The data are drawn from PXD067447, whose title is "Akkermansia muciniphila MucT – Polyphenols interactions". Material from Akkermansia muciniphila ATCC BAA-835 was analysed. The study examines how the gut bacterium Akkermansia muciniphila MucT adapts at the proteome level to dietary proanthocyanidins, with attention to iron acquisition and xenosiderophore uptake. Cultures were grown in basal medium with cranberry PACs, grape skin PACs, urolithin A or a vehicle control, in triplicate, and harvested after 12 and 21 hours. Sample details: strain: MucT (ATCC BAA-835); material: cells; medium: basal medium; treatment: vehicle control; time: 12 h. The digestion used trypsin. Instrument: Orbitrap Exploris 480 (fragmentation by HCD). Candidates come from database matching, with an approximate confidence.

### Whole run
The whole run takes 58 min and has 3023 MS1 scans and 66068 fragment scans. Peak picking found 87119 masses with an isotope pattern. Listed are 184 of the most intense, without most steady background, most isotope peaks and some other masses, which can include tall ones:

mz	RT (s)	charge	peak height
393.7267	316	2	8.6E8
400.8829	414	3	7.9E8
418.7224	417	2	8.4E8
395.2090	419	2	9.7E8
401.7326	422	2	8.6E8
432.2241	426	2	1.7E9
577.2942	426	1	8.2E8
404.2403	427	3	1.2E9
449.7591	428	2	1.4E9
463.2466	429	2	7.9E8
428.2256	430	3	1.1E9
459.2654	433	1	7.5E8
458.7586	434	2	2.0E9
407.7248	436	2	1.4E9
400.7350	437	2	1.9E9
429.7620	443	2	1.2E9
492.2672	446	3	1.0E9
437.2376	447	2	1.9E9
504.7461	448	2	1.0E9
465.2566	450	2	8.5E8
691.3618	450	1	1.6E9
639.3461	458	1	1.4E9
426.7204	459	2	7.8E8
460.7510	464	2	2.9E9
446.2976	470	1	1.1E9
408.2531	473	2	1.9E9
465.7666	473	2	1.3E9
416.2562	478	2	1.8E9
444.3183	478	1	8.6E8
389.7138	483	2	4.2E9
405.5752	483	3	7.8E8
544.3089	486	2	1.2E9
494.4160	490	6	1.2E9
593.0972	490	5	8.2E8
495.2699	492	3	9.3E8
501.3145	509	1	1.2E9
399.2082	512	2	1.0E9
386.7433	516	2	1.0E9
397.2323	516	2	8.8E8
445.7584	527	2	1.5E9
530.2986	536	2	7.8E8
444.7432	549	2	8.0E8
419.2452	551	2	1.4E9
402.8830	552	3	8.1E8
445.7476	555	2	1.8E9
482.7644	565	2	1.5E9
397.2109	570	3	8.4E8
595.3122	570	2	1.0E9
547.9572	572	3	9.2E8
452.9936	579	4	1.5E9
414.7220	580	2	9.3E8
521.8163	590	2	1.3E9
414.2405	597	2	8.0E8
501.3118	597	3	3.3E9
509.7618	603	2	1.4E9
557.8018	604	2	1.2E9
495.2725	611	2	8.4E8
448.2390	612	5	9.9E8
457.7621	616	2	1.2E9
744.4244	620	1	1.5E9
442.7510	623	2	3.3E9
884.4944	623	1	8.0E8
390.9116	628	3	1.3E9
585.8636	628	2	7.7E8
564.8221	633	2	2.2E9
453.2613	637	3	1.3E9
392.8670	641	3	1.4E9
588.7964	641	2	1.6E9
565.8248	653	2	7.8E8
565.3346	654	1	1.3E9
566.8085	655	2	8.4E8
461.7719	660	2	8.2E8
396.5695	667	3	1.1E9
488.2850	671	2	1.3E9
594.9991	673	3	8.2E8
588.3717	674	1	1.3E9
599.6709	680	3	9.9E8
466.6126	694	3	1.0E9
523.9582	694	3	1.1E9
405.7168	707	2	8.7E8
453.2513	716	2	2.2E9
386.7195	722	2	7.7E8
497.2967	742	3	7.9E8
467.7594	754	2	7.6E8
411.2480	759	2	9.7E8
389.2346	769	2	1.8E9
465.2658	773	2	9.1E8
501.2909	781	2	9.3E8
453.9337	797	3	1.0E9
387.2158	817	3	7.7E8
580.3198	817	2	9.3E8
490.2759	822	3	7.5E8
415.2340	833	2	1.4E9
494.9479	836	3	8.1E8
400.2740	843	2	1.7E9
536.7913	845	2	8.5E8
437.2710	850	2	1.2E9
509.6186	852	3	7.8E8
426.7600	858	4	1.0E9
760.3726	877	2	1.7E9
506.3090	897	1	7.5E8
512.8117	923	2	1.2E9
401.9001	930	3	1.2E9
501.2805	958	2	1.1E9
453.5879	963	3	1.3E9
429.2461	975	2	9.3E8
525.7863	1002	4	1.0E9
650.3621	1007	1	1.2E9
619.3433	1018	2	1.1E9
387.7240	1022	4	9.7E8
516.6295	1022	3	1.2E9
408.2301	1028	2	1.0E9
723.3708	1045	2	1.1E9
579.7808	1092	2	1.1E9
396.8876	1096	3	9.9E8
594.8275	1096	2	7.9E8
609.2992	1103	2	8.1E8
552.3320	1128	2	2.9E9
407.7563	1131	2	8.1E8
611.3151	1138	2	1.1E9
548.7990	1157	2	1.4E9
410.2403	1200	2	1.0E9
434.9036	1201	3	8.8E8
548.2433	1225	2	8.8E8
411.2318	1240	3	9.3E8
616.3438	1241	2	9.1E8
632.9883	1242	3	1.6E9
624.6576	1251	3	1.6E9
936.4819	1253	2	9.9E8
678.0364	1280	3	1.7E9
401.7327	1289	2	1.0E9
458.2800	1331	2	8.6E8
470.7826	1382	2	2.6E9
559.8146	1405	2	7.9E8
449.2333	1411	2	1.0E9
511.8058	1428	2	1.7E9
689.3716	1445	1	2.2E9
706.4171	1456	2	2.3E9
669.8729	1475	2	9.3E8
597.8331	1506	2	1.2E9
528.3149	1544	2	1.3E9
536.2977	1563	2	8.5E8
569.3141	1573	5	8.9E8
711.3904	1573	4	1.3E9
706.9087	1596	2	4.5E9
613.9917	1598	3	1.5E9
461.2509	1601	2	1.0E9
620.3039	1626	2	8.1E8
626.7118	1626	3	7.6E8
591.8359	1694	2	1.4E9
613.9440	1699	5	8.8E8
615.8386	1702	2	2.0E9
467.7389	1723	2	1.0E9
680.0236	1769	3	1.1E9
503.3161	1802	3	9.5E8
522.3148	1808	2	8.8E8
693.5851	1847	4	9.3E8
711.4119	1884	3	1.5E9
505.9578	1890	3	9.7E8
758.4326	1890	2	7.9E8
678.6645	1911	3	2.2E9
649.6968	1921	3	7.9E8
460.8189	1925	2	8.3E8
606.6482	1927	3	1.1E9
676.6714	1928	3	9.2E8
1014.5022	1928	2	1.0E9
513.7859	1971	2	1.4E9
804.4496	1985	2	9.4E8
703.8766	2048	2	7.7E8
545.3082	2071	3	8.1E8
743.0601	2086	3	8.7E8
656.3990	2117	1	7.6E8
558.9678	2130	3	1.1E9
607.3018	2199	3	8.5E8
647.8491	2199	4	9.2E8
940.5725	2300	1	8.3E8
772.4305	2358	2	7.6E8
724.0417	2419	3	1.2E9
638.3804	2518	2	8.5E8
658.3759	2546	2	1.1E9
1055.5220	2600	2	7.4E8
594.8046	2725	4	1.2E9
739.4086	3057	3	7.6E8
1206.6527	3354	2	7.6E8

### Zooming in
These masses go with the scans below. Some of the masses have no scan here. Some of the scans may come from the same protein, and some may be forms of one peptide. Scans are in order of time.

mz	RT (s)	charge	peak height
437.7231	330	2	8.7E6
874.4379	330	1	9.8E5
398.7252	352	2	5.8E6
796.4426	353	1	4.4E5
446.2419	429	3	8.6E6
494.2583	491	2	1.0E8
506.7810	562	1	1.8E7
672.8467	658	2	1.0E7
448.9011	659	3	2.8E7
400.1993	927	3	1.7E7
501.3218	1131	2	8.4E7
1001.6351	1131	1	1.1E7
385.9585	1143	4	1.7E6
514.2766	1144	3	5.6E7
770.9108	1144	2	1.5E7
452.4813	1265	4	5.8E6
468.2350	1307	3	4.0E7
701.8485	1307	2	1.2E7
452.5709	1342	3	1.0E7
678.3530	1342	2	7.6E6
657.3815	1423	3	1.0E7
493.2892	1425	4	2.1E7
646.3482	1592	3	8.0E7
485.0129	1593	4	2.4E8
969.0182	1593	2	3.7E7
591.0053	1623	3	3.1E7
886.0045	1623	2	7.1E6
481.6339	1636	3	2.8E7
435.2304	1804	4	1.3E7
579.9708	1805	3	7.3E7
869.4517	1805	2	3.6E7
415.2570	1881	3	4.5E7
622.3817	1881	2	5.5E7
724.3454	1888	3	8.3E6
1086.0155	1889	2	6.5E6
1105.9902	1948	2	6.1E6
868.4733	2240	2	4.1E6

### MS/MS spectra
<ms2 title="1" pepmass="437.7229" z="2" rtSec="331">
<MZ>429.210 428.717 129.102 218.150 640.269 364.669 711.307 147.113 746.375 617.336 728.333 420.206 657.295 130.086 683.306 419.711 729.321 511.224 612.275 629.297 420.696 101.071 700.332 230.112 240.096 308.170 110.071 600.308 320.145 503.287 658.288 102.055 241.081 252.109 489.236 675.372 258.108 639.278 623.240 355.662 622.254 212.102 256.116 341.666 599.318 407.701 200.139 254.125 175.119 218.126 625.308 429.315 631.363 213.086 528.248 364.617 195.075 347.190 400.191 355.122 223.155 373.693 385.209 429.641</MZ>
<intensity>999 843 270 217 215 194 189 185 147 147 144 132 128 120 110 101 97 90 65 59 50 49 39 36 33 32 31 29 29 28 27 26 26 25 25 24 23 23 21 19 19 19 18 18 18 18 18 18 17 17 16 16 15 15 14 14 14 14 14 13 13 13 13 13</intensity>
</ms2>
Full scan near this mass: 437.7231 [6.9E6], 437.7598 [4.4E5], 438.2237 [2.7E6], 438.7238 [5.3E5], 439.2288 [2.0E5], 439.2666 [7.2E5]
What each peak is: 429.210 -> p-17^2, 428.717 -> p-18^2, 129.102 -> y1-18, 218.150 -> y2, 640.269 -> b5-17, 364.669 -> b6^2, 711.307 -> b6-17, 147.113 -> y1, 746.375 -> y6, 617.336 -> y5, 728.333 -> b6, 657.295 -> b5, 130.086 -> y1-17, 511.224 -> b4-17, 629.297 -> a5, 101.071 -> a1, 700.332 -> a6, 230.112 -> a2, 240.096 -> b2-18, 600.308 -> y5-17, 320.145 -> b5-18^2, 503.287 -> y4, 102.055 -> Imm-E, 241.081 -> b2-17, 258.108 -> b2, 639.278 -> b5-18, 355.662 -> b6-18^2, 256.116 -> b4-17^2, 599.318 -> y5-18, 200.139 -> y2-18, 528.248 -> b4, 347.190 -> y3, 400.191 -> int(ENR), 355.122 -> b3-17, 373.693 -> y6^2
Suggested sequence: QENREAK (99%)
Source protein: 4Fe-4S ferredoxin iron-sulfur binding domain protein (Amuc_0984, B2UQS8)

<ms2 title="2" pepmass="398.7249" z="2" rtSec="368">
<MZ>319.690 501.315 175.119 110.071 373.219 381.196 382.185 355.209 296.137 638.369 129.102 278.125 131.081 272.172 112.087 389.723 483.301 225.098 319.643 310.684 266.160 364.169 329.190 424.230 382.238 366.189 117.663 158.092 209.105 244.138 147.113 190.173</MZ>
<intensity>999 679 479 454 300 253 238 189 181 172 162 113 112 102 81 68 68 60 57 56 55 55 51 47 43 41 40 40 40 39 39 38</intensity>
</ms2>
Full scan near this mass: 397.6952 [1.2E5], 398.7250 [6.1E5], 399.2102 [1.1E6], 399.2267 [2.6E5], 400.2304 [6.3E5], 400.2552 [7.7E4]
What each peak is: 319.690 -> y5^2, 501.315 -> y4, 175.119 -> y1, 110.071 -> Imm-H, 373.219 -> y3, 355.209 -> y6^2, 296.137 -> b3, 638.369 -> y5, 278.125 -> b3-18, 131.081 -> a2, 272.172 -> y2, 112.087 -> Imm-R-17, 389.723 -> p-18^2, 483.301 -> y4-18, 310.684 -> y5-18^2, 266.160 -> int(HK), 424.230 -> b4, 158.092 -> y1-17, 209.105 -> int(AH)
Suggested sequence: SAHKTPR (99%)
Source protein: ErfK/YbiS/YcfS/YnhG family protein (Amuc_0515, B2UNY3)

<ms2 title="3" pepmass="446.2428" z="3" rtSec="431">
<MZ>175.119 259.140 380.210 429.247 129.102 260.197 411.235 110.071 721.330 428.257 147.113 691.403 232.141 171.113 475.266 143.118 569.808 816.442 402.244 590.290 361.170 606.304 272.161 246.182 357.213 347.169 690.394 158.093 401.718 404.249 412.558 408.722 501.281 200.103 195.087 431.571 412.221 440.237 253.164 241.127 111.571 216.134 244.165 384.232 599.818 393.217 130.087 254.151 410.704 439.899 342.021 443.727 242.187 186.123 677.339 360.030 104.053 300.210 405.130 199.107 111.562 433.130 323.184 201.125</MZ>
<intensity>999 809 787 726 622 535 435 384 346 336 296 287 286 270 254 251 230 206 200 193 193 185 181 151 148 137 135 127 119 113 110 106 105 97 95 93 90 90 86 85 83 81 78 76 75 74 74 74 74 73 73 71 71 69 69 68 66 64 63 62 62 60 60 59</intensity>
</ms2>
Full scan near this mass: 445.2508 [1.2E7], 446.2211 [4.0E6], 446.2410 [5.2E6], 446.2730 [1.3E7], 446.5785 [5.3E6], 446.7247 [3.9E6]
What each peak is: 175.119 -> y1, 380.210 -> y10^3, 110.071 -> Imm-H, 232.141 -> y2, 171.113 -> a2, 475.266 -> y4, 569.808 -> y10^2, 816.442 -> y7, 606.304 -> y5, 357.213 -> b7-18^2, 347.169 -> y3, 158.093 -> y1-17, 412.558 -> y11^3, 408.722 -> y7^2, 501.281 -> y9^2, 440.237 -> p-18^3, 104.053 -> Imm-M, 199.107 -> b2, 323.184 -> int(HGK)
Suggested sequence: TPHGKPLMKDGR (99%)
Source protein: ErfK/YbiS/YcfS/YnhG family protein (Amuc_0515, B2UNY3)

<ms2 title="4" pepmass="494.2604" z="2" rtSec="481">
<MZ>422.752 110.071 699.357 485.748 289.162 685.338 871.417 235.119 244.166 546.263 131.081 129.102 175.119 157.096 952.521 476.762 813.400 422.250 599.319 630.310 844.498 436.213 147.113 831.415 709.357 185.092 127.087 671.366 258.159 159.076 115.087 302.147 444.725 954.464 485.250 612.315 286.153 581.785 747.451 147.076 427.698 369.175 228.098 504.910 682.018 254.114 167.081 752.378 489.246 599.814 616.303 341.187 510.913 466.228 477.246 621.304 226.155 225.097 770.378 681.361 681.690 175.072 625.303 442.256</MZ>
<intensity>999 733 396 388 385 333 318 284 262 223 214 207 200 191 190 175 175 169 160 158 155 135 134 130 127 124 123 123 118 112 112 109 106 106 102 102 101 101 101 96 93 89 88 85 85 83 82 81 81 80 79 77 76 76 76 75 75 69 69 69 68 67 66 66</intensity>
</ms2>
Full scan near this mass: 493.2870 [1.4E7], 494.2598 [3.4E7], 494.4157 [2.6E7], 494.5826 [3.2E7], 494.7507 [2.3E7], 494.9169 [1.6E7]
What each peak is: 699.357 -> b5, 485.748 -> p-17^2, 289.162 -> y2, 685.338 -> y5-17, 871.417 -> y6-17, 546.263 -> y4, 175.119 -> y1, 813.400 -> b6, 436.213 -> y6-17^2, 671.366 -> a5, 258.159 -> a2, 444.725 -> y6^2, 485.250 -> p-18^2, 286.153 -> b2, 442.256 -> b3
Suggested sequence: VWRQENR (99%)
Source protein: 4Fe-4S ferredoxin iron-sulfur binding domain protein (Amuc_0984, B2UQS8)

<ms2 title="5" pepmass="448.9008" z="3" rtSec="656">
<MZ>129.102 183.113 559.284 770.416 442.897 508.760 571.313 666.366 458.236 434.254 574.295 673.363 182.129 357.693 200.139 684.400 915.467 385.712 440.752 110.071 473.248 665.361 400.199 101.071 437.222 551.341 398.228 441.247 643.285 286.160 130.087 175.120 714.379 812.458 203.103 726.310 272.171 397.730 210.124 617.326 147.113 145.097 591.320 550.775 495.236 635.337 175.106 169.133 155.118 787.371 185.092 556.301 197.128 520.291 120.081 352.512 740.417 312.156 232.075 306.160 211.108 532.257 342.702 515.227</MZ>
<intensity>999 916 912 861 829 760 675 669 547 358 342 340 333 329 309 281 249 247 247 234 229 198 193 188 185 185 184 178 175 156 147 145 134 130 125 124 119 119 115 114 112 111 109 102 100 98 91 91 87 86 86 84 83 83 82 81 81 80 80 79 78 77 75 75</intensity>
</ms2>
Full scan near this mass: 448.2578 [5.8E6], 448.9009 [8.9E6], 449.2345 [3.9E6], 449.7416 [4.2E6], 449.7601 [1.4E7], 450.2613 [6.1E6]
What each peak is: 129.102 -> y1-18, 559.284 -> y9^2, 442.897 -> p-18^3, 508.760 -> y8^2, 571.313 -> y4, 458.236 -> y7^2, 434.254 -> y3, 200.139 -> a2, 684.400 -> y5, 915.467 -> y7, 110.071 -> Imm-H, 101.071 -> a1, 643.285 -> b6-18, 286.160 -> y4^2, 130.087 -> y1-17, 812.458 -> y6, 203.103 -> int(TT), 210.124 -> b2-18, 147.113 -> y1, 550.775 -> y9-17^2, 175.106 -> int(TT-28), 185.092 -> int(TT-18), 312.156 -> b3-17, 232.075 -> int(CQ), 211.108 -> b2-17, 342.702 -> y5^2, 515.227 -> b5-18
Suggested sequence: QVTTCQLHMRK (99%)
Source protein: 4Fe-4S ferredoxin iron-sulfur binding domain protein (Amuc_0984, B2UQS8)

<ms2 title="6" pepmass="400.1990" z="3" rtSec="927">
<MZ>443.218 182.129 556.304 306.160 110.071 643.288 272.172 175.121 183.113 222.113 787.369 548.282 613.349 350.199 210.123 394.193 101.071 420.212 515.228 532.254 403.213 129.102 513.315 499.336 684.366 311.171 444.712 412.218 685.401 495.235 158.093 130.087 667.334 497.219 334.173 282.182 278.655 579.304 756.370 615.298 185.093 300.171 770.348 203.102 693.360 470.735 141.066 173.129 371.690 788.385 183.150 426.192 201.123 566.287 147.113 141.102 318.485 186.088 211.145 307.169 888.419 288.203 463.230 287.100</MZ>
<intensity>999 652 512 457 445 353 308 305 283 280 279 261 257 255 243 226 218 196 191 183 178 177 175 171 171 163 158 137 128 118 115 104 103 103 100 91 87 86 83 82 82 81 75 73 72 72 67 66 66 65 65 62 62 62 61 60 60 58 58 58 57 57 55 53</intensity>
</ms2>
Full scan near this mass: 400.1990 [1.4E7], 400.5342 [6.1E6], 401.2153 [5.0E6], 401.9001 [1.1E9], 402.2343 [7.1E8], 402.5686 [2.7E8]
What each peak is: 443.218 -> y3, 556.304 -> y4, 306.160 -> y2, 110.071 -> Imm-H, 643.288 -> b6, 175.121 -> y1, 183.113 -> int(VT(-18.01)), 222.113 -> y3^2, 787.369 -> y6, 210.123 -> b2-18, 394.193 -> y6^2, 101.071 -> a1, 515.228 -> b5, 684.366 -> y5, 311.171 -> b3, 444.712 -> y7^2, 412.218 -> b4, 158.093 -> y1-17, 667.334 -> y5-17, 497.219 -> b5-18, 334.173 -> y5-17^2, 278.655 -> y4^2, 756.370 -> b7, 185.093 -> int(T(-18.01)T), 770.348 -> y6-17, 426.192 -> y3-17, 888.419 -> y7
Suggested sequence: QVT(-18.01)TCQLHMR (60%)
Source protein: 4Fe-4S ferredoxin iron-sulfur binding domain protein (Amuc_0984, B2UQS8), if the peptide is right

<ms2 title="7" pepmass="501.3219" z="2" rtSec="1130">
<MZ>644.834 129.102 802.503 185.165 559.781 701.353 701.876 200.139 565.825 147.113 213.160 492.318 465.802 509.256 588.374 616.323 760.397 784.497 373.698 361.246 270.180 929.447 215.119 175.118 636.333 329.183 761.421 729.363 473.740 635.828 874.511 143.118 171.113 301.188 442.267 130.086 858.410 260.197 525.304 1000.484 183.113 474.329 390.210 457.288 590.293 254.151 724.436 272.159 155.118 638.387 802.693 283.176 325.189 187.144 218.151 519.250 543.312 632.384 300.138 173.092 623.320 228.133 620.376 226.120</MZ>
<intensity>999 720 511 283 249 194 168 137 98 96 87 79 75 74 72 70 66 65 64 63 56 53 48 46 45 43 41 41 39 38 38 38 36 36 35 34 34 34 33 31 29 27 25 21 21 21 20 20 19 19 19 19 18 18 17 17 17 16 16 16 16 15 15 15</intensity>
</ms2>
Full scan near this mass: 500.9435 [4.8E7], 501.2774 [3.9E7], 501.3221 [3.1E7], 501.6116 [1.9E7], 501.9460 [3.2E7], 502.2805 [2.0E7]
What each peak is: 129.102 -> y1-18, 802.503 -> y7, 200.139 -> b2, 147.113 -> y1, 492.318 -> p-18^2, 465.802 -> y8^2, 588.374 -> y5, 784.497 -> y7-18, 361.246 -> y3, 329.183 -> int(TLN), 301.188 -> b3, 442.267 -> int(TLNL), 130.086 -> y1-17, 260.197 -> y2, 183.113 -> b2-17, 474.329 -> y4, 457.288 -> y8-17^2, 724.436 -> b7-18, 283.176 -> b3-18
Suggested sequence: AKTLNLTLK (99%)
Source protein: 4Fe-4S ferredoxin iron-sulfur binding domain protein (Amuc_0984, B2UQS8)

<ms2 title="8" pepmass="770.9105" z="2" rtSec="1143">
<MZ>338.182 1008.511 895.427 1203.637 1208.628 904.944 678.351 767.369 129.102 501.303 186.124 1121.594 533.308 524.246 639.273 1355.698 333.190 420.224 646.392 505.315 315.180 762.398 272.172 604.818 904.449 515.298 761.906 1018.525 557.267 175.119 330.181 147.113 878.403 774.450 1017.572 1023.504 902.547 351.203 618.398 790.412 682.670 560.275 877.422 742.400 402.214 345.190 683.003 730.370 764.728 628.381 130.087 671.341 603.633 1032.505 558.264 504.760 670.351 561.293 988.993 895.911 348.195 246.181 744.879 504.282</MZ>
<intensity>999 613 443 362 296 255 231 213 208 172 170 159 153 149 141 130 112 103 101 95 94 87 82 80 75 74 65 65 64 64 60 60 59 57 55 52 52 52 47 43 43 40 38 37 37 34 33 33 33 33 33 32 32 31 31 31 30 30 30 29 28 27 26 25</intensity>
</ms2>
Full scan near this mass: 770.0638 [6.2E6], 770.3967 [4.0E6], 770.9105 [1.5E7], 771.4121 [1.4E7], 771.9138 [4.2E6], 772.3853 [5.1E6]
What each peak is: 338.182 -> y2, 1008.511 -> y8, 895.427 -> y7, 1203.637 -> b11, 1208.628 -> y10, 678.351 -> y11^2, 767.369 -> y6, 186.124 -> b2, 1121.594 -> y9, 533.308 -> b5, 524.246 -> y4, 639.273 -> y5, 1355.698 -> y11, 333.190 -> b3, 420.224 -> b4, 646.392 -> b6, 505.315 -> a5, 315.180 -> b3-18, 762.398 -> p-17^2, 604.818 -> y10^2, 515.298 -> b5-18, 761.906 -> p-18^2, 175.119 -> y1, 330.181 -> int(FSI-18), 878.403 -> y7-17, 774.450 -> b7, 1017.572 -> b9, 902.547 -> b8, 618.398 -> a6, 877.422 -> y7-18, 742.400 -> y12^2, 402.214 -> b4-18, 628.381 -> b6-18, 504.760 -> y8^2, 348.195 -> int(FSI)
Suggested sequence: GKFSIIQKDADYR (99%)
Source protein: ErfK/YbiS/YcfS/YnhG family protein (Amuc_0515, B2UNY3)

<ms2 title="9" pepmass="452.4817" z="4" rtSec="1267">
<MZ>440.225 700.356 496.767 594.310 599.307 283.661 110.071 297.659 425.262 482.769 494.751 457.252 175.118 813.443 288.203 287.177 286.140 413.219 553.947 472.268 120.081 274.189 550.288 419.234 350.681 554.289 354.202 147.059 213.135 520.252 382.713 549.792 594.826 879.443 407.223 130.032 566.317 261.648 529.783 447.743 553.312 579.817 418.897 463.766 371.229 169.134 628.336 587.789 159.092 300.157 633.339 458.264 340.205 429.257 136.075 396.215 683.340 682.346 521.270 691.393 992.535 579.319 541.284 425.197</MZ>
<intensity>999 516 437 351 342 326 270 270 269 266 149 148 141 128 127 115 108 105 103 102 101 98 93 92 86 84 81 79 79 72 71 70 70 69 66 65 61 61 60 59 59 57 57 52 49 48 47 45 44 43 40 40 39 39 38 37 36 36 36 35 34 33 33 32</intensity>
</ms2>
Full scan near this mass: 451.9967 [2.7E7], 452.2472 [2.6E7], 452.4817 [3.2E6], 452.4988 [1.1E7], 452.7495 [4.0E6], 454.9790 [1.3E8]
What each peak is: 110.071 -> Imm-H, 494.751 -> y7^2, 175.118 -> y1, 288.203 -> y2, 287.177 -> y4^2, 413.219 -> y6^2, 553.947 -> y12^3, 120.081 -> Imm-F, 520.252 -> b4, 587.789 -> y8^2, 159.092 -> Imm-W, 633.339 -> b5, 136.075 -> Imm-Y
Suggested sequence: FTRDIWYHDERIR (99%)
Source protein: ErfK/YbiS/YcfS/YnhG family protein (Amuc_0515, B2UNY3)

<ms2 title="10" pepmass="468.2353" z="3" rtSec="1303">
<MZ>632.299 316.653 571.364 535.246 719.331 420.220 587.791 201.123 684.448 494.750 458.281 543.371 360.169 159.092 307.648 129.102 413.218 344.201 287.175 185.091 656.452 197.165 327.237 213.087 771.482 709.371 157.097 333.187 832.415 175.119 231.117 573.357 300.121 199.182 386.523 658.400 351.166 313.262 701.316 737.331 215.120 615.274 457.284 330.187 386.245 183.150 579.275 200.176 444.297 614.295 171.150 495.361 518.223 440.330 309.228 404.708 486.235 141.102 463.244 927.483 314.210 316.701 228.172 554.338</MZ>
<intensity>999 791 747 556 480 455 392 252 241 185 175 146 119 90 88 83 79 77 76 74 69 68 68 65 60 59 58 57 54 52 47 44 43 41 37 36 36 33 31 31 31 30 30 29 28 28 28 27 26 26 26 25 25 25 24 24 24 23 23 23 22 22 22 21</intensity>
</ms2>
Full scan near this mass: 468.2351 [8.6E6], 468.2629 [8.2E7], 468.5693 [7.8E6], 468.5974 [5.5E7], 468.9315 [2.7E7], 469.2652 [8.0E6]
Relative to scan 9, this peptide measures about 404.21 Da lighter. The peaks in common include that scan's y1, y4^2, y6^2, y7^2 and y8^2.
What each peak is: 587.791 -> y8^2, 201.123 -> a2, 494.750 -> y7^2, 159.092 -> Imm-W, 413.218 -> y6^2, 287.175 -> y4^2, 175.119 -> y1, 573.357 -> y4, 579.275 -> y8-17^2, 444.297 -> y3, 404.708 -> y6-17^2, 486.235 -> y7-17^2
Suggested sequence: DIWYHDERIR (99%)
Source protein: ErfK/YbiS/YcfS/YnhG family protein (Amuc_0515, B2UNY3)
Probable co-eluting peptide: KVVMIISPDSTGR [z=3] - 228.172 -> b2, 327.237 -> b3, 333.187 -> y3, 420.220 -> y4, 458.281 -> b4, 535.246 -> y5, 571.364 -> b5, 632.299 -> y6, 684.448 -> b6, 719.331 -> y7, 771.482 -> b7, 832.415 -> y8

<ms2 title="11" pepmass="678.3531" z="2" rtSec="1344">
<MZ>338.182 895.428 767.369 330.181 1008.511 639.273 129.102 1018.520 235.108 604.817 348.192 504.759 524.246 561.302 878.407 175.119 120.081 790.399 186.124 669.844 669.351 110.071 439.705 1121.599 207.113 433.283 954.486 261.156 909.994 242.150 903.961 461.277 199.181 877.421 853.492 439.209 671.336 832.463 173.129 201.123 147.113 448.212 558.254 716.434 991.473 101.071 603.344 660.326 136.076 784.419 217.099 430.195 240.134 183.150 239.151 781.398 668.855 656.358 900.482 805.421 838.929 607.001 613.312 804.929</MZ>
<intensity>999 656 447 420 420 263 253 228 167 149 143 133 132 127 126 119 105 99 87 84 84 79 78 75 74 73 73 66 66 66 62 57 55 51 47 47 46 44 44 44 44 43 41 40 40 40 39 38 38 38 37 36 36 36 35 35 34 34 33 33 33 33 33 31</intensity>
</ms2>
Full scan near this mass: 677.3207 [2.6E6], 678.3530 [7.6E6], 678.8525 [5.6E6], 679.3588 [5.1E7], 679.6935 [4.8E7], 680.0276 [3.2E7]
Against scan 8, the neutral mass is about 185.11 Da lighter. Recurring here: scan 8's y4, y5, y6, y7, y8, y8^2, y9 and y10^2. Shifted by that mass: scan 8's b4 to 235.108 (b2 here), b5 to 348.192 (b3 here), b6 to 461.277 (b4 here), b9 to 832.463 (b7 here), b11 to 1018.520 (b9 here).
What each peak is: 338.182 -> y2, 895.428 -> y7, 767.369 -> y6, 330.181 -> b3-18, 1008.511 -> y8, 639.273 -> y5, 1018.520 -> b9, 235.108 -> b2, 604.817 -> y10^2, 348.192 -> b3, 504.759 -> y8^2, 524.246 -> y4, 561.302 -> y9^2, 878.407 -> y7-17, 175.119 -> y1, 120.081 -> Imm-F, 669.844 -> p-17^2, 669.351 -> p-18^2, 439.705 -> y7-17^2, 1121.599 -> y9, 207.113 -> a2, 433.283 -> a4, 242.150 -> int(IQ), 461.277 -> b4, 877.421 -> y7-18, 439.209 -> y7-18^2, 832.463 -> b7, 173.129 -> int(SI-28), 201.123 -> int(SI), 448.212 -> y7^2, 101.071 -> Imm-Q, 136.076 -> Imm-Y, 217.099 -> b2-18, 430.195 -> int(KDAD)
Suggested sequence: FSIIQKDADYR (99%)
Source protein: ErfK/YbiS/YcfS/YnhG family protein (Amuc_0515, B2UNY3)

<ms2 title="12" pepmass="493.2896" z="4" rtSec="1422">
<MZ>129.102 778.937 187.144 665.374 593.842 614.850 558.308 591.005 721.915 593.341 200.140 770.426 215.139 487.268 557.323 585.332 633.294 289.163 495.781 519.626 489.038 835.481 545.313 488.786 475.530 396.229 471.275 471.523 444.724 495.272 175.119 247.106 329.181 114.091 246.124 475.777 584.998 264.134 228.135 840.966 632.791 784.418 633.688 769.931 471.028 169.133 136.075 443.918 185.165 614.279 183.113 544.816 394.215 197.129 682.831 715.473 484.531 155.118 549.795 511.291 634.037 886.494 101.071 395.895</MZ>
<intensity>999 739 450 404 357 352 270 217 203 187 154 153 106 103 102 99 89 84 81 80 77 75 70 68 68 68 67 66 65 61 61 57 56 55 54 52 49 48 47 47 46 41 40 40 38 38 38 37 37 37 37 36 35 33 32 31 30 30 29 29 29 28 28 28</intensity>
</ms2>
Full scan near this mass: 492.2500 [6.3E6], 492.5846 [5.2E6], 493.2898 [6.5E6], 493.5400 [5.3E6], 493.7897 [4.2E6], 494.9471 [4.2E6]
Compared with scan 4, this peptide measures about 982.62 Da heavier. The peaks in common include scan 4's y1, y2 and y6^2.
What each peak is: 778.937 -> y12^2, 187.144 -> int(TL-28), 665.374 -> y10^2, 614.850 -> y9^2, 558.308 -> y8^2, 591.005 -> y14^3, 721.915 -> y11^2, 200.140 -> b2, 770.426 -> y12-17^2, 215.139 -> int(TL), 557.323 -> y13^3, 289.163 -> y2, 519.626 -> y12^3, 489.038 -> p-18^4 13C, 835.481 -> y13^2, 488.786 -> p-18^4, 475.530 -> y15^4, 444.724 -> y6^2, 175.119 -> y1, 329.181 -> int(TLN), 475.777 -> y15^4 13C, 228.135 -> int(LN), 769.931 -> y12-18^2, 443.918 -> y10^3, 183.113 -> b2-17, 197.129 -> int(TL-18), 549.795 -> y8-17^2, 511.291 -> b5-17, 101.071 -> Imm-Q
Suggested sequence: AKTLNLTLKVWRQENR (99%)
Source protein: 4Fe-4S ferredoxin iron-sulfur binding domain protein (Amuc_0984, B2UQS8)

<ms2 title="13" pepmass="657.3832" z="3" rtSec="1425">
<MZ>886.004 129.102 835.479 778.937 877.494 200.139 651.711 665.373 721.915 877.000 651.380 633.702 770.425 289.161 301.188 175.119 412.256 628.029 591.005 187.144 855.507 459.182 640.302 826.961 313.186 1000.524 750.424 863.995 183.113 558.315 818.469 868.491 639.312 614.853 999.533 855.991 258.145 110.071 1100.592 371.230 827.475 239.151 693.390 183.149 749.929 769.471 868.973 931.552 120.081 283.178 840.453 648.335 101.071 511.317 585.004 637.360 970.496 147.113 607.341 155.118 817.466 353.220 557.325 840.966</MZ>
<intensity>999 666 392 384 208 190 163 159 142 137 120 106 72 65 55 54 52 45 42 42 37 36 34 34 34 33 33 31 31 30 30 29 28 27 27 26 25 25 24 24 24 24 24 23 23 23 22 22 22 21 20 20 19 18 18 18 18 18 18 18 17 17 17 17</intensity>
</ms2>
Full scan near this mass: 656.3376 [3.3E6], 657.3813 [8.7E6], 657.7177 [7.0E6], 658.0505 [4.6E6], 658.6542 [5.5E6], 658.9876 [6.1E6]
The same neutral mass as scan 12, at another charge and at about the same time. Shared peaks include that scan's y2, y9^2, y10^2, y11^2, y12^2, y13^2, y13^3 and y14^3.
What each peak is: 886.004 -> y14^2, 835.479 -> y13^2, 778.937 -> y12^2, 877.494 -> y14-17^2, 200.139 -> b2, 651.711 -> p-17^3, 665.373 -> y10^2, 721.915 -> y11^2, 877.000 -> y14-18^2, 651.380 -> p-18^3, 633.702 -> y15^3, 770.425 -> y12-17^2, 289.161 -> y2, 301.188 -> b3, 175.119 -> y1, 591.005 -> y14^3, 826.961 -> y13-17^2, 183.113 -> b2-17, 614.853 -> y9^2, 283.178 -> b3-18, 101.071 -> Imm-Q, 557.325 -> y13^3
Suggested sequence: AKTLNLTLKVWRQENR (99%)
Source protein: 4Fe-4S ferredoxin iron-sulfur binding domain protein (Amuc_0984, B2UQS8)

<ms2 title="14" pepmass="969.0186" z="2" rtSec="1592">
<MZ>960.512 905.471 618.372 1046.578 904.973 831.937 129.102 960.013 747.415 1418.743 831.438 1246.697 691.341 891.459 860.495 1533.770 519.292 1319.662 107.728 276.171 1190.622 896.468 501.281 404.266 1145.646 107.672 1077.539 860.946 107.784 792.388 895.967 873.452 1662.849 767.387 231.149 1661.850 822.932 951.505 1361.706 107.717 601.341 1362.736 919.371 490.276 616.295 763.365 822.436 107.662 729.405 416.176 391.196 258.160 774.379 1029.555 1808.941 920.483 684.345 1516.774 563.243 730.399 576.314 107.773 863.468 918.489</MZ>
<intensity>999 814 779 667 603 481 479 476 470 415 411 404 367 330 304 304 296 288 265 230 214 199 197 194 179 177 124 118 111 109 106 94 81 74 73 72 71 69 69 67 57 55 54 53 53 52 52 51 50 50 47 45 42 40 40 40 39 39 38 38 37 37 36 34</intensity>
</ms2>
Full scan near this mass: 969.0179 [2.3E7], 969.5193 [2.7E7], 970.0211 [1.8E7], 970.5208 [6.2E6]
What each peak is: 960.512 -> p-17^2, 905.471 -> y15^2 13C, 618.372 -> y5, 1046.578 -> y8, 904.973 -> y15^2, 831.937 -> y14^2 13C, 129.102 -> y1-18, 960.013 -> p-18^2, 747.415 -> y6, 1418.743 -> y12, 831.438 -> y14^2, 1246.697 -> y10, 691.341 -> b6, 891.459 -> b8, 860.495 -> y7, 1533.770 -> y13, 519.292 -> b4, 1319.662 -> b11, 276.171 -> b2, 1190.622 -> b10, 896.468 -> b15^2 13C, 501.281 -> b4-18, 404.266 -> b3, 1145.646 -> y9, 1077.539 -> b9, 792.388 -> b7, 895.967 -> b15^2, 873.452 -> b8-18, 1662.849 -> y14 13C, 767.387 -> y13^2, 1661.850 -> y14, 822.932 -> y14-18^2 13C, 601.341 -> y5-17, 822.436 -> y14-18^2, 729.405 -> y6-18, 416.176 -> int(KDGD), 391.196 -> int(FKD), 258.160 -> b2-18, 774.379 -> b7-18, 1029.555 -> y8-17, 1808.941 -> y15, 576.314 -> b5, 863.468 -> a8
Suggested sequence: KFKDGDTVWIEPFRAK (99%)
Source protein: 4Fe-4S ferredoxin iron-sulfur binding domain protein (Amuc_0984, B2UQS8)

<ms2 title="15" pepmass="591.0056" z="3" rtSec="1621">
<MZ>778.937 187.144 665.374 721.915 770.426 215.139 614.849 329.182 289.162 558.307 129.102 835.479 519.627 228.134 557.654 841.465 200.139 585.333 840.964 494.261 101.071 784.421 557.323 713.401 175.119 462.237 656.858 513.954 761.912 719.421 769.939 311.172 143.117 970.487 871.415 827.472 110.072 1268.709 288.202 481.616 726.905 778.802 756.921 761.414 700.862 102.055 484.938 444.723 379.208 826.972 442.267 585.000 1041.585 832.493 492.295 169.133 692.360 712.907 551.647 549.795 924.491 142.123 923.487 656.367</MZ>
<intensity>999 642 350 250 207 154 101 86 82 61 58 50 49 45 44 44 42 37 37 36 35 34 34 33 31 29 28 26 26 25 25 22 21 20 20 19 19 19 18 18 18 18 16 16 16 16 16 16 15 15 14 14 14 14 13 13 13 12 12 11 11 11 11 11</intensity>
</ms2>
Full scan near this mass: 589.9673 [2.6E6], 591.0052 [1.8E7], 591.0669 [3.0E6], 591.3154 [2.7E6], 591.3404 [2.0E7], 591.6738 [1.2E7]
Relative to scan 13, the neutral mass is about 199.13 Da lighter. The peaks in common include scan 13's y1, y2, y9^2, y10^2, y11^2, y12^2, y13^2 and y13^3.
What each peak is: 778.937 -> y12^2, 187.144 -> a2, 665.374 -> y10^2, 721.915 -> y11^2, 770.426 -> y12-17^2, 215.139 -> b2, 614.849 -> y9^2, 329.182 -> b3, 289.162 -> y2, 558.307 -> y8^2, 835.479 -> y13^2, 519.627 -> y12^3, 228.134 -> int(LN), 557.654 -> y13^3 13C, 200.139 -> int(LN-28), 585.333 -> p-17^3, 494.261 -> y7^2, 101.071 -> Imm-Q, 557.323 -> y13^3, 713.401 -> y11-17^2, 175.119 -> y1, 656.858 -> y10-17^2, 311.172 -> b3-18, 970.487 -> y7-17, 871.415 -> y6-17, 827.472 -> y13-17^2 13C, 481.616 -> y11^3, 102.055 -> Imm-E, 444.723 -> y6^2, 826.972 -> y13-17^2, 442.267 -> b4, 585.000 -> p-18^3, 712.907 -> y11-18^2, 549.795 -> y8-17^2, 656.367 -> y10-18^2
Suggested sequence: TLNLTLKVWRQENR (99%)
Source protein: 4Fe-4S ferredoxin iron-sulfur binding domain protein (Amuc_0984, B2UQS8)

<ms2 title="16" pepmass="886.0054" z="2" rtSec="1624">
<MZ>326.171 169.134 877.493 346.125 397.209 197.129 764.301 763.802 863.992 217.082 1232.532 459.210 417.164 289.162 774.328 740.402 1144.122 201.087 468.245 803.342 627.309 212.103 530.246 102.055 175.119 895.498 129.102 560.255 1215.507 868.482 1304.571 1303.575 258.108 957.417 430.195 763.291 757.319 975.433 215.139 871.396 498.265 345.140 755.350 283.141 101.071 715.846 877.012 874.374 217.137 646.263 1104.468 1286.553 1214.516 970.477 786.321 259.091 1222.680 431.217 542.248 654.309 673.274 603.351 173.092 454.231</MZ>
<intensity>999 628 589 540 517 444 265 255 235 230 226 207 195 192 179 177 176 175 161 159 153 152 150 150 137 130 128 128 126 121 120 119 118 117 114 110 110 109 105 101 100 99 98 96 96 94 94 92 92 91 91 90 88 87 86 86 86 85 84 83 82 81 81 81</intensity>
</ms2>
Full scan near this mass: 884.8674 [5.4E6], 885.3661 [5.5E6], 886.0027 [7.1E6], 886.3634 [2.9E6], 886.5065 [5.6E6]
Same neutral mass as scan 15, in a different charge state and at about the same time. Shared peaks include scan 15's b2, y1 and y2.
What each peak is: 877.493 -> p-17^2, 197.129 -> b2-18, 289.162 -> y2, 102.055 -> Imm-E, 175.119 -> y1, 215.139 -> b2, 101.071 -> Imm-Q, 877.012 -> p-18^2, 970.477 -> y7-17
Suggested sequence: TLNLTLKVWRQENR (60%)
Source protein: 4Fe-4S ferredoxin iron-sulfur binding domain protein (Amuc_0984, B2UQS8), if the peptide is right

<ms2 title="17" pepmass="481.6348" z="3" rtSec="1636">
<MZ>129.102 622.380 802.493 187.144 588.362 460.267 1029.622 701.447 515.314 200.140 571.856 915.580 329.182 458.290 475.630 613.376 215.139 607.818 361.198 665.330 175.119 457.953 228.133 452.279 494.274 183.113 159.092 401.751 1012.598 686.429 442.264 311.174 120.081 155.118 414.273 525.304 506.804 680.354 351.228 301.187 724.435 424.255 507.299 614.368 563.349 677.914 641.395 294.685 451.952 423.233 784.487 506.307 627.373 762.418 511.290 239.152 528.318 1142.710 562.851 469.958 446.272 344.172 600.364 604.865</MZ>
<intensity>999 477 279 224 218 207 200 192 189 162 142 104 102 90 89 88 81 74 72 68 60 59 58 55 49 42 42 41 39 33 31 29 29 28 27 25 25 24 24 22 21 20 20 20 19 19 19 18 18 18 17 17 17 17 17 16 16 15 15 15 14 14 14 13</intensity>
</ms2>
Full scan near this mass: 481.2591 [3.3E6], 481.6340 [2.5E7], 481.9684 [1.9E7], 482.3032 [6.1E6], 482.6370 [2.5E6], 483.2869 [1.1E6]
Against scan 7, the neutral mass is about 441.25 Da heavier. The peaks in common include scan 7's b2 and b3. Moved by the same mass: scan 7's y1 to 588.362 (y4 here), y2 to 701.447 (y5 here), y3 to 802.493 (y6 here), y4 to 915.580 (y7 here), y5 to 1029.622 (y8 here).
What each peak is: 622.380 -> y10^2, 802.493 -> y6, 187.144 -> int(TL-28), 588.362 -> y4, 460.267 -> y3, 1029.622 -> y8, 701.447 -> y5, 515.314 -> y8^2, 200.140 -> b2, 571.856 -> y9^2, 915.580 -> y7, 329.182 -> int(TLN), 458.290 -> y7^2, 475.630 -> p-18^3, 613.376 -> y10-18^2, 215.139 -> int(TL), 361.198 -> y2, 175.119 -> y1, 457.953 -> y11^3, 228.133 -> int(LN), 183.113 -> b2-17, 159.092 -> Imm-W, 401.751 -> y6^2, 1012.598 -> y8-17, 686.429 -> y11^2, 442.264 -> int(TLNL), 311.174 -> int(TLN-18), 414.273 -> b4, 506.804 -> y8-17^2, 351.228 -> y5^2, 301.187 -> b3, 724.435 -> b7-18, 563.349 -> y9-17^2, 677.914 -> y11-17^2, 641.395 -> b6, 294.685 -> y4^2, 784.487 -> y6-18, 506.307 -> y8-18^2, 511.290 -> b5-17, 528.318 -> b5, 1142.710 -> y9, 562.851 -> y9-18^2, 344.172 -> y2-17
Suggested sequence: AKTLNLTLKVWR (99%)
Source protein: 4Fe-4S ferredoxin iron-sulfur binding domain protein (Amuc_0984, B2UQS8)

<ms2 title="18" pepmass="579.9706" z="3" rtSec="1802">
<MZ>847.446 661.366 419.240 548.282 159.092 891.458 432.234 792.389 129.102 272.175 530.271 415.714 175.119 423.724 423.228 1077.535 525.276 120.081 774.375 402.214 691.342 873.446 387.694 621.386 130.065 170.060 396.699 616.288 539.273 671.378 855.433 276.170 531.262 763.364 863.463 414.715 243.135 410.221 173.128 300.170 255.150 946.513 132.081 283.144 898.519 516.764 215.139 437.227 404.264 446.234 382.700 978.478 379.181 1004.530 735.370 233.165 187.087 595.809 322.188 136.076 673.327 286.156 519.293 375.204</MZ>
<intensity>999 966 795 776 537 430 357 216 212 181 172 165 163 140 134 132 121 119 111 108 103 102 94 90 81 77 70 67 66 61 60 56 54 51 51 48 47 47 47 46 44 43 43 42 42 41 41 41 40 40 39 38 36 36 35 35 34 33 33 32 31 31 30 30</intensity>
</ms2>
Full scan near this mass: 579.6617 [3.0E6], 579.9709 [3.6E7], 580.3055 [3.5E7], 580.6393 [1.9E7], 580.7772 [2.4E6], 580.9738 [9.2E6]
Against scan 14, the neutral mass is about 199.13 Da lighter. The peaks in common include scan 14's b2, b3, b4, b6, b7, b8 and b9. Shifted by that mass: that scan's y5 to 419.240 (y3 here), y6 to 548.282 (y4 here), y7 to 661.366 (y5 here), y8 to 847.446 (y6 here), y9 to 946.513 (y7 here).
What each peak is: 847.446 -> y6, 661.366 -> y5, 419.240 -> y3, 548.282 -> y4, 159.092 -> Imm-W, 891.458 -> b8, 792.389 -> b7, 272.175 -> int(WI-28), 530.271 -> y4-18, 415.714 -> y6-17^2, 175.119 -> y1, 1077.535 -> b9, 120.081 -> Imm-F, 774.375 -> b7-18, 402.214 -> y3-17, 691.342 -> b6, 873.446 -> b8-18, 387.694 -> b7-18^2, 396.699 -> b7^2, 539.273 -> b9^2, 276.170 -> b2, 531.262 -> y4-17, 863.463 -> a8, 243.135 -> int(IE), 300.170 -> int(WI), 946.513 -> y7, 215.139 -> int(IE-28), 437.227 -> b8-18^2, 404.264 -> b3, 446.234 -> b8^2, 595.809 -> b10^2, 322.188 -> y2, 673.327 -> b6-18, 286.156 -> int(VW), 519.293 -> b4
Suggested sequence: KFKDGDTVWIEPFR (99%)
Source protein: 4Fe-4S ferredoxin iron-sulfur binding domain protein (Amuc_0984, B2UQS8)

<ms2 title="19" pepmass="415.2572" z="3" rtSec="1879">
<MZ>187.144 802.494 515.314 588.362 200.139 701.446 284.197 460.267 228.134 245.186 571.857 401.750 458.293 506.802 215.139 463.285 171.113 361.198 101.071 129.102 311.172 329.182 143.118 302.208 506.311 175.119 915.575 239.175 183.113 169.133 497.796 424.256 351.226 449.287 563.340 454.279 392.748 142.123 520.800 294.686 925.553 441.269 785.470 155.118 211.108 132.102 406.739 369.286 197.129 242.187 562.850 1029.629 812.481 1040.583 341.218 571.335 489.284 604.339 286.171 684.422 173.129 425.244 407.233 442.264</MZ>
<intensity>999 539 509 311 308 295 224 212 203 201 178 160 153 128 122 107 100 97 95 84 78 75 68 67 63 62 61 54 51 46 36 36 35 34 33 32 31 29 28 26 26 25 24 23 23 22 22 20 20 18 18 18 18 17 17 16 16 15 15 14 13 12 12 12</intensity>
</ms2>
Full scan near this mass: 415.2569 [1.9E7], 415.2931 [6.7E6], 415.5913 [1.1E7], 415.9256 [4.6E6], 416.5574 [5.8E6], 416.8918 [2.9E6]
Relative to scan 17, this peptide measures about 199.13 Da lighter. Recurring here: that scan's y5^2, y6, y6^2, y7, y7^2, y8, y8^2 and y9^2. Shifted by that mass: scan 17's b4 to 215.139 (b2 here), b5 to 329.182 (b3 here), b6 to 442.264 (b4 here).
What each peak is: 187.144 -> a2, 802.494 -> y6, 515.314 -> y8^2, 588.362 -> y4, 200.139 -> int(LN-28), 701.446 -> y5, 460.267 -> y3, 228.134 -> int(LN), 571.857 -> y9^2, 401.750 -> y6^2, 458.293 -> y7^2, 506.802 -> y8-17^2, 215.139 -> b2, 361.198 -> y2, 311.172 -> b3-18, 329.182 -> b3, 506.311 -> y8-18^2, 175.119 -> y1, 915.575 -> y7, 424.256 -> b4-18, 351.226 -> y5^2, 449.287 -> y7-18^2, 563.340 -> y9-17^2, 392.748 -> b7^2, 294.686 -> y4^2, 785.470 -> y6-17, 197.129 -> b2-18, 242.187 -> int(LK), 562.850 -> y9-18^2, 1029.629 -> y8, 341.218 -> int(LNL), 571.335 -> y4-17, 286.171 -> y4-17^2, 684.422 -> y5-17, 425.244 -> b4-17, 442.264 -> b4
Suggested sequence: TLNLTLKVWR (99%)
Source protein: 4Fe-4S ferredoxin iron-sulfur binding domain protein (Amuc_0984, B2UQS8)

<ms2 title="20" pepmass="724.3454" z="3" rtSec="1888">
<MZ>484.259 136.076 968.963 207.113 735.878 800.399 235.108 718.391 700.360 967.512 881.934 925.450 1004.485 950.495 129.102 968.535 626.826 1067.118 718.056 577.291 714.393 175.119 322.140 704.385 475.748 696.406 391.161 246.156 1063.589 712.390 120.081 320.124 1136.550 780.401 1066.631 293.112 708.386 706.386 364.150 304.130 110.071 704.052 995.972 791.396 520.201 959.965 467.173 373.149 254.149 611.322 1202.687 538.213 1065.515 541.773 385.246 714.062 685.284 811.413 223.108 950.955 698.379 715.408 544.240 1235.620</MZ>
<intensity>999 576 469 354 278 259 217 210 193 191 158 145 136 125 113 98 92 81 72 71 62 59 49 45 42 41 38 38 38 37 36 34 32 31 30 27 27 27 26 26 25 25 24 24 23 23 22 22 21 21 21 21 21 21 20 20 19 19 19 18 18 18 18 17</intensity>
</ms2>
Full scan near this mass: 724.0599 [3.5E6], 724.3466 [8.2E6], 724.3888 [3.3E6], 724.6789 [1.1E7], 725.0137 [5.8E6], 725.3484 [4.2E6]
What each peak is: 484.259 -> y7^2, 136.076 -> Imm-Y, 968.963 -> y16^2, 207.113 -> a2, 735.878 -> y12^2, 800.399 -> y13^2, 235.108 -> b2, 700.360 -> y11^2, 967.512 -> y7, 881.934 -> y14^2, 925.450 -> y15^2, 1004.485 -> y17^2, 626.826 -> y10^2, 577.291 -> y9^2, 175.119 -> y1, 322.140 -> b3, 475.748 -> y7-17^2, 391.161 -> b4-18, 120.081 -> Imm-F, 1136.550 -> y9-17, 293.112 -> int(YE), 364.150 -> int(YEA), 304.130 -> b3-18, 995.972 -> y17-17^2, 791.396 -> y13-18^2, 959.965 -> y16-18^2, 1065.515 -> y8-17, 541.773 -> y8^2, 1235.620 -> y10-17
Suggested sequence: YASSYEAFVADPQYRFTR (99%)
Source protein: ErfK/YbiS/YcfS/YnhG family protein (Amuc_0515, B2UNY3)

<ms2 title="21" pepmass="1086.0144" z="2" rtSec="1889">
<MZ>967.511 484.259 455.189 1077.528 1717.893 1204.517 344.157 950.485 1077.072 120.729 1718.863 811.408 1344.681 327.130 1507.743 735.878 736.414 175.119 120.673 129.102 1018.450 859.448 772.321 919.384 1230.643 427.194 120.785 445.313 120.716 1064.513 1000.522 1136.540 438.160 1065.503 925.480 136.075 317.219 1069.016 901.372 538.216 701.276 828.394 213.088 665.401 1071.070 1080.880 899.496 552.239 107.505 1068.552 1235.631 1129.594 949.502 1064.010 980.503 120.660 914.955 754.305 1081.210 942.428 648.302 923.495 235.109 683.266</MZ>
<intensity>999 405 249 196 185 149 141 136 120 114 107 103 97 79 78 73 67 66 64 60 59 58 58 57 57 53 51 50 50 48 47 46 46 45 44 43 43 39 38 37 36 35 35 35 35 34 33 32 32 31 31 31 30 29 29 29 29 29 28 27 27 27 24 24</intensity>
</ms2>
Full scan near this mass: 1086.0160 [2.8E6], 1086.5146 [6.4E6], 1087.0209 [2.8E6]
Same neutral mass as scan 20, at another charge and at about the same time. The peaks in common include scan 20's b2, y1, y7 and y12^2.
What each peak is: 967.511 -> y7, 1204.517 -> b11, 950.485 -> y7-17, 735.878 -> y12^2, 175.119 -> y1, 1018.450 -> b9, 772.321 -> b7, 919.384 -> b8, 1136.540 -> y9-17, 1065.503 -> y8-17, 136.075 -> Imm-Y, 901.372 -> b8-18, 701.276 -> b6, 949.502 -> y7-18, 754.305 -> b7-18, 235.109 -> b2, 683.266 -> b6-18
Suggested sequence: YASSYEAFVADPQYRFTR (90%)
Source protein: ErfK/YbiS/YcfS/YnhG family protein (Amuc_0515, B2UNY3)

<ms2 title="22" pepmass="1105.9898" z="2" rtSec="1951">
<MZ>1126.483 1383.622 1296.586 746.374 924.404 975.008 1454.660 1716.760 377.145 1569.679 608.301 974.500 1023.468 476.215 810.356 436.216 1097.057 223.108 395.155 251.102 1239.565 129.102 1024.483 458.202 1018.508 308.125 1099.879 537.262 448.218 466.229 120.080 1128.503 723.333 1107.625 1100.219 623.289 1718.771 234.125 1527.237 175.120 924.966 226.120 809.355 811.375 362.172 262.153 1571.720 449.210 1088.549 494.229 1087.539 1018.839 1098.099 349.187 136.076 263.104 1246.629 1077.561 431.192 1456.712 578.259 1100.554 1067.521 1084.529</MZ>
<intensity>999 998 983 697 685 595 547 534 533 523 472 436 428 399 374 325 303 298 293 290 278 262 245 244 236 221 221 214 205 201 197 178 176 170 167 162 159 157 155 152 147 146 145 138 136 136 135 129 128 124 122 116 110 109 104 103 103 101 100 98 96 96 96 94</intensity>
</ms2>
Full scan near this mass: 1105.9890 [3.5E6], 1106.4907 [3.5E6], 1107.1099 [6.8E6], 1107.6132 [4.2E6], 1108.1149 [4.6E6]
What each peak is: 1126.483 -> y11, 1383.622 -> y14, 1296.586 -> y13, 924.404 -> y9, 1454.660 -> y15, 1716.760 -> y17, 377.145 -> b4-18, 1569.679 -> y16, 608.301 -> y6, 1023.468 -> y10, 476.215 -> b5-18, 810.356 -> y8, 436.216 -> y4, 223.108 -> a2, 395.155 -> b4, 251.102 -> b2, 1239.565 -> y12, 308.125 -> b3, 537.262 -> y5, 466.229 -> a5, 120.080 -> Imm-F, 723.333 -> y7, 623.289 -> b6-18, 175.120 -> y1, 809.355 -> b8-18, 362.172 -> int(VFD), 262.153 -> y2, 494.229 -> b5, 349.187 -> y3, 136.076 -> Imm-Y, 263.104 -> int(FD)
Suggested sequence: SYGSVFDASGLCVNSDATSSSR via the M+1 peak (99%)
Source protein: ErfK/YbiS/YcfS/YnhG family protein (Amuc_0515, B2UNY3)

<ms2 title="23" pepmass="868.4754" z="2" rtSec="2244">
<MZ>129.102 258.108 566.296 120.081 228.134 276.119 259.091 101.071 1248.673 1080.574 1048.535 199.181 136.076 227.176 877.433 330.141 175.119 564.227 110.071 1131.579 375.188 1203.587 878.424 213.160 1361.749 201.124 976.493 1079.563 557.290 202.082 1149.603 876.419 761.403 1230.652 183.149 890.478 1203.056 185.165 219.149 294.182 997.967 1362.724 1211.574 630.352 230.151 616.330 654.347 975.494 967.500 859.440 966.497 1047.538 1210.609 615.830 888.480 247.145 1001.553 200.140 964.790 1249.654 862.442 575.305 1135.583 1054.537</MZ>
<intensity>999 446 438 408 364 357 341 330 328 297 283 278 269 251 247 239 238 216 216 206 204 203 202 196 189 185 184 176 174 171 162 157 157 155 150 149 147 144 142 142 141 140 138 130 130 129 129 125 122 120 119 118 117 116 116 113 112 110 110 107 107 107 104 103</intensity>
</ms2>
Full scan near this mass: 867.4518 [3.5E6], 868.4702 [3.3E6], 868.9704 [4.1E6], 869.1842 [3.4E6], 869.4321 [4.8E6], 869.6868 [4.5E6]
What each peak is: 258.108 -> y2-18, 566.296 -> b11-18^2, 120.081 -> Imm-F, 228.134 -> int(GLG), 276.119 -> y2, 259.091 -> y2-17, 101.071 -> Imm-Q, 1248.673 -> b12, 1048.535 -> b10, 199.181 -> a2, 227.176 -> b2, 1131.579 -> b11-18, 375.188 -> y3, 1361.749 -> b13, 1149.603 -> b11, 1230.652 -> b12-18, 890.478 -> b8, 616.330 -> b12-17^2, 615.830 -> b12-18^2, 575.305 -> b11^2
Suggested sequence: ILFDKCGLGTTVIVQE (90%)
Source protein: ErfK/YbiS/YcfS/YnhG family protein (Amuc_0515, B2UNY3)
Probable co-eluting peptide: KPGEEIPAGSLPLTYAVDMSTPVAR [z=3] - 175.119 -> y1, 654.347 -> b6, 761.403 -> y7, 966.497 -> b10, 975.494 -> y9

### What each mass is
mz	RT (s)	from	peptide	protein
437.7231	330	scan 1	QENREAK	4Fe-4S ferredoxin iron-sulfur binding domain protein (B2UQS8)
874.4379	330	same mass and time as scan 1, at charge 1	QENREAK	4Fe-4S ferredoxin iron-sulfur binding domain protein (B2UQS8)
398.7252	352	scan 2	SAHKTPR	ErfK/YbiS/YcfS/YnhG family protein (B2UNY3)
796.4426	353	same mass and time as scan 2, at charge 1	SAHKTPR	ErfK/YbiS/YcfS/YnhG family protein (B2UNY3)
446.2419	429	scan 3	TPHGKPLMKDGR	ErfK/YbiS/YcfS/YnhG family protein (B2UNY3)
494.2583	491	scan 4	VWRQENR	4Fe-4S ferredoxin iron-sulfur binding domain protein (B2UQS8)
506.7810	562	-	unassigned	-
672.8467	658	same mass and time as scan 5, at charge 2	QVTTCQLHMRK	4Fe-4S ferredoxin iron-sulfur binding domain protein (B2UQS8)
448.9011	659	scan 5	QVTTCQLHMRK	4Fe-4S ferredoxin iron-sulfur binding domain protein (B2UQS8)
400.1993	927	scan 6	QVT(-18.01)TCQLHMR (uncertain)	4Fe-4S ferredoxin iron-sulfur binding domain protein (B2UQS8), if the peptide is right
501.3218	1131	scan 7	AKTLNLTLK	4Fe-4S ferredoxin iron-sulfur binding domain protein (B2UQS8)
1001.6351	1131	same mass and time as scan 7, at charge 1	AKTLNLTLK	4Fe-4S ferredoxin iron-sulfur binding domain protein (B2UQS8)
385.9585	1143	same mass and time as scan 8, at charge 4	GKFSIIQKDADYR	ErfK/YbiS/YcfS/YnhG family protein (B2UNY3)
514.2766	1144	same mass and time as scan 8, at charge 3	GKFSIIQKDADYR	ErfK/YbiS/YcfS/YnhG family protein (B2UNY3)
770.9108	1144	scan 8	GKFSIIQKDADYR	ErfK/YbiS/YcfS/YnhG family protein (B2UNY3)
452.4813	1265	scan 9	FTRDIWYHDERIR	ErfK/YbiS/YcfS/YnhG family protein (B2UNY3)
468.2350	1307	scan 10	DIWYHDERIR	ErfK/YbiS/YcfS/YnhG family protein (B2UNY3)
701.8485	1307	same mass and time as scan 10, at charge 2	DIWYHDERIR	ErfK/YbiS/YcfS/YnhG family protein (B2UNY3)
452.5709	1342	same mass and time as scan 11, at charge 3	FSIIQKDADYR	ErfK/YbiS/YcfS/YnhG family protein (B2UNY3)
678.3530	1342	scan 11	FSIIQKDADYR	ErfK/YbiS/YcfS/YnhG family protein (B2UNY3)
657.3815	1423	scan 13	AKTLNLTLKVWRQENR	4Fe-4S ferredoxin iron-sulfur binding domain protein (B2UQS8)
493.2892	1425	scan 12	AKTLNLTLKVWRQENR	4Fe-4S ferredoxin iron-sulfur binding domain protein (B2UQS8)
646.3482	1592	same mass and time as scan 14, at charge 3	KFKDGDTVWIEPFRAK	4Fe-4S ferredoxin iron-sulfur binding domain protein (B2UQS8)
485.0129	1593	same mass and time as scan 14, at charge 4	KFKDGDTVWIEPFRAK	4Fe-4S ferredoxin iron-sulfur binding domain protein (B2UQS8)
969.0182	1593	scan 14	KFKDGDTVWIEPFRAK	4Fe-4S ferredoxin iron-sulfur binding domain protein (B2UQS8)
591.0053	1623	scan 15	TLNLTLKVWRQENR	4Fe-4S ferredoxin iron-sulfur binding domain protein (B2UQS8)
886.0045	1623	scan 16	TLNLTLKVWRQENR (uncertain)	4Fe-4S ferredoxin iron-sulfur binding domain protein (B2UQS8), if the peptide is right
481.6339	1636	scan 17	AKTLNLTLKVWR	4Fe-4S ferredoxin iron-sulfur binding domain protein (B2UQS8)
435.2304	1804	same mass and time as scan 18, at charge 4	KFKDGDTVWIEPFR	4Fe-4S ferredoxin iron-sulfur binding domain protein (B2UQS8)
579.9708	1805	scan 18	KFKDGDTVWIEPFR	4Fe-4S ferredoxin iron-sulfur binding domain protein (B2UQS8)
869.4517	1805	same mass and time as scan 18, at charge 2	KFKDGDTVWIEPFR	4Fe-4S ferredoxin iron-sulfur binding domain protein (B2UQS8)
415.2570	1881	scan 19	TLNLTLKVWR	4Fe-4S ferredoxin iron-sulfur binding domain protein (B2UQS8)
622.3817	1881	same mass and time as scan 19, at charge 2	TLNLTLKVWR	4Fe-4S ferredoxin iron-sulfur binding domain protein (B2UQS8)
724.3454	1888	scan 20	YASSYEAFVADPQYRFTR	ErfK/YbiS/YcfS/YnhG family protein (B2UNY3)
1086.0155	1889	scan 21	YASSYEAFVADPQYRFTR	ErfK/YbiS/YcfS/YnhG family protein (B2UNY3)
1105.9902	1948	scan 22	SYGSVFDASGLCVNSDATSSSR via the M+1 peak	ErfK/YbiS/YcfS/YnhG family protein (B2UNY3)
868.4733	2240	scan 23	ILFDKCGLGTTVIVQE	ErfK/YbiS/YcfS/YnhG family protein (B2UNY3)

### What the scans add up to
- Scans 1, 4, 5, 7, 12, 13, 14, 15, 17, 18 and 19: 10 peptides of 4Fe-4S ferredoxin iron-sulfur binding domain protein (Amuc_0984, B2UQS8). These scans cover residues 2-20 and 84-109 of its 255 residues. Scans 6 and 16 may belong here too.
- Scans 2, 3, 8, 9, 10, 11, 20, 21, 22 and 23: 9 peptides of ErfK/YbiS/YcfS/YnhG family protein (Amuc_0515, B2UNY3). These scans cover residues 27-66, 103-122, 125-146 and 194-209 of its 209 residues.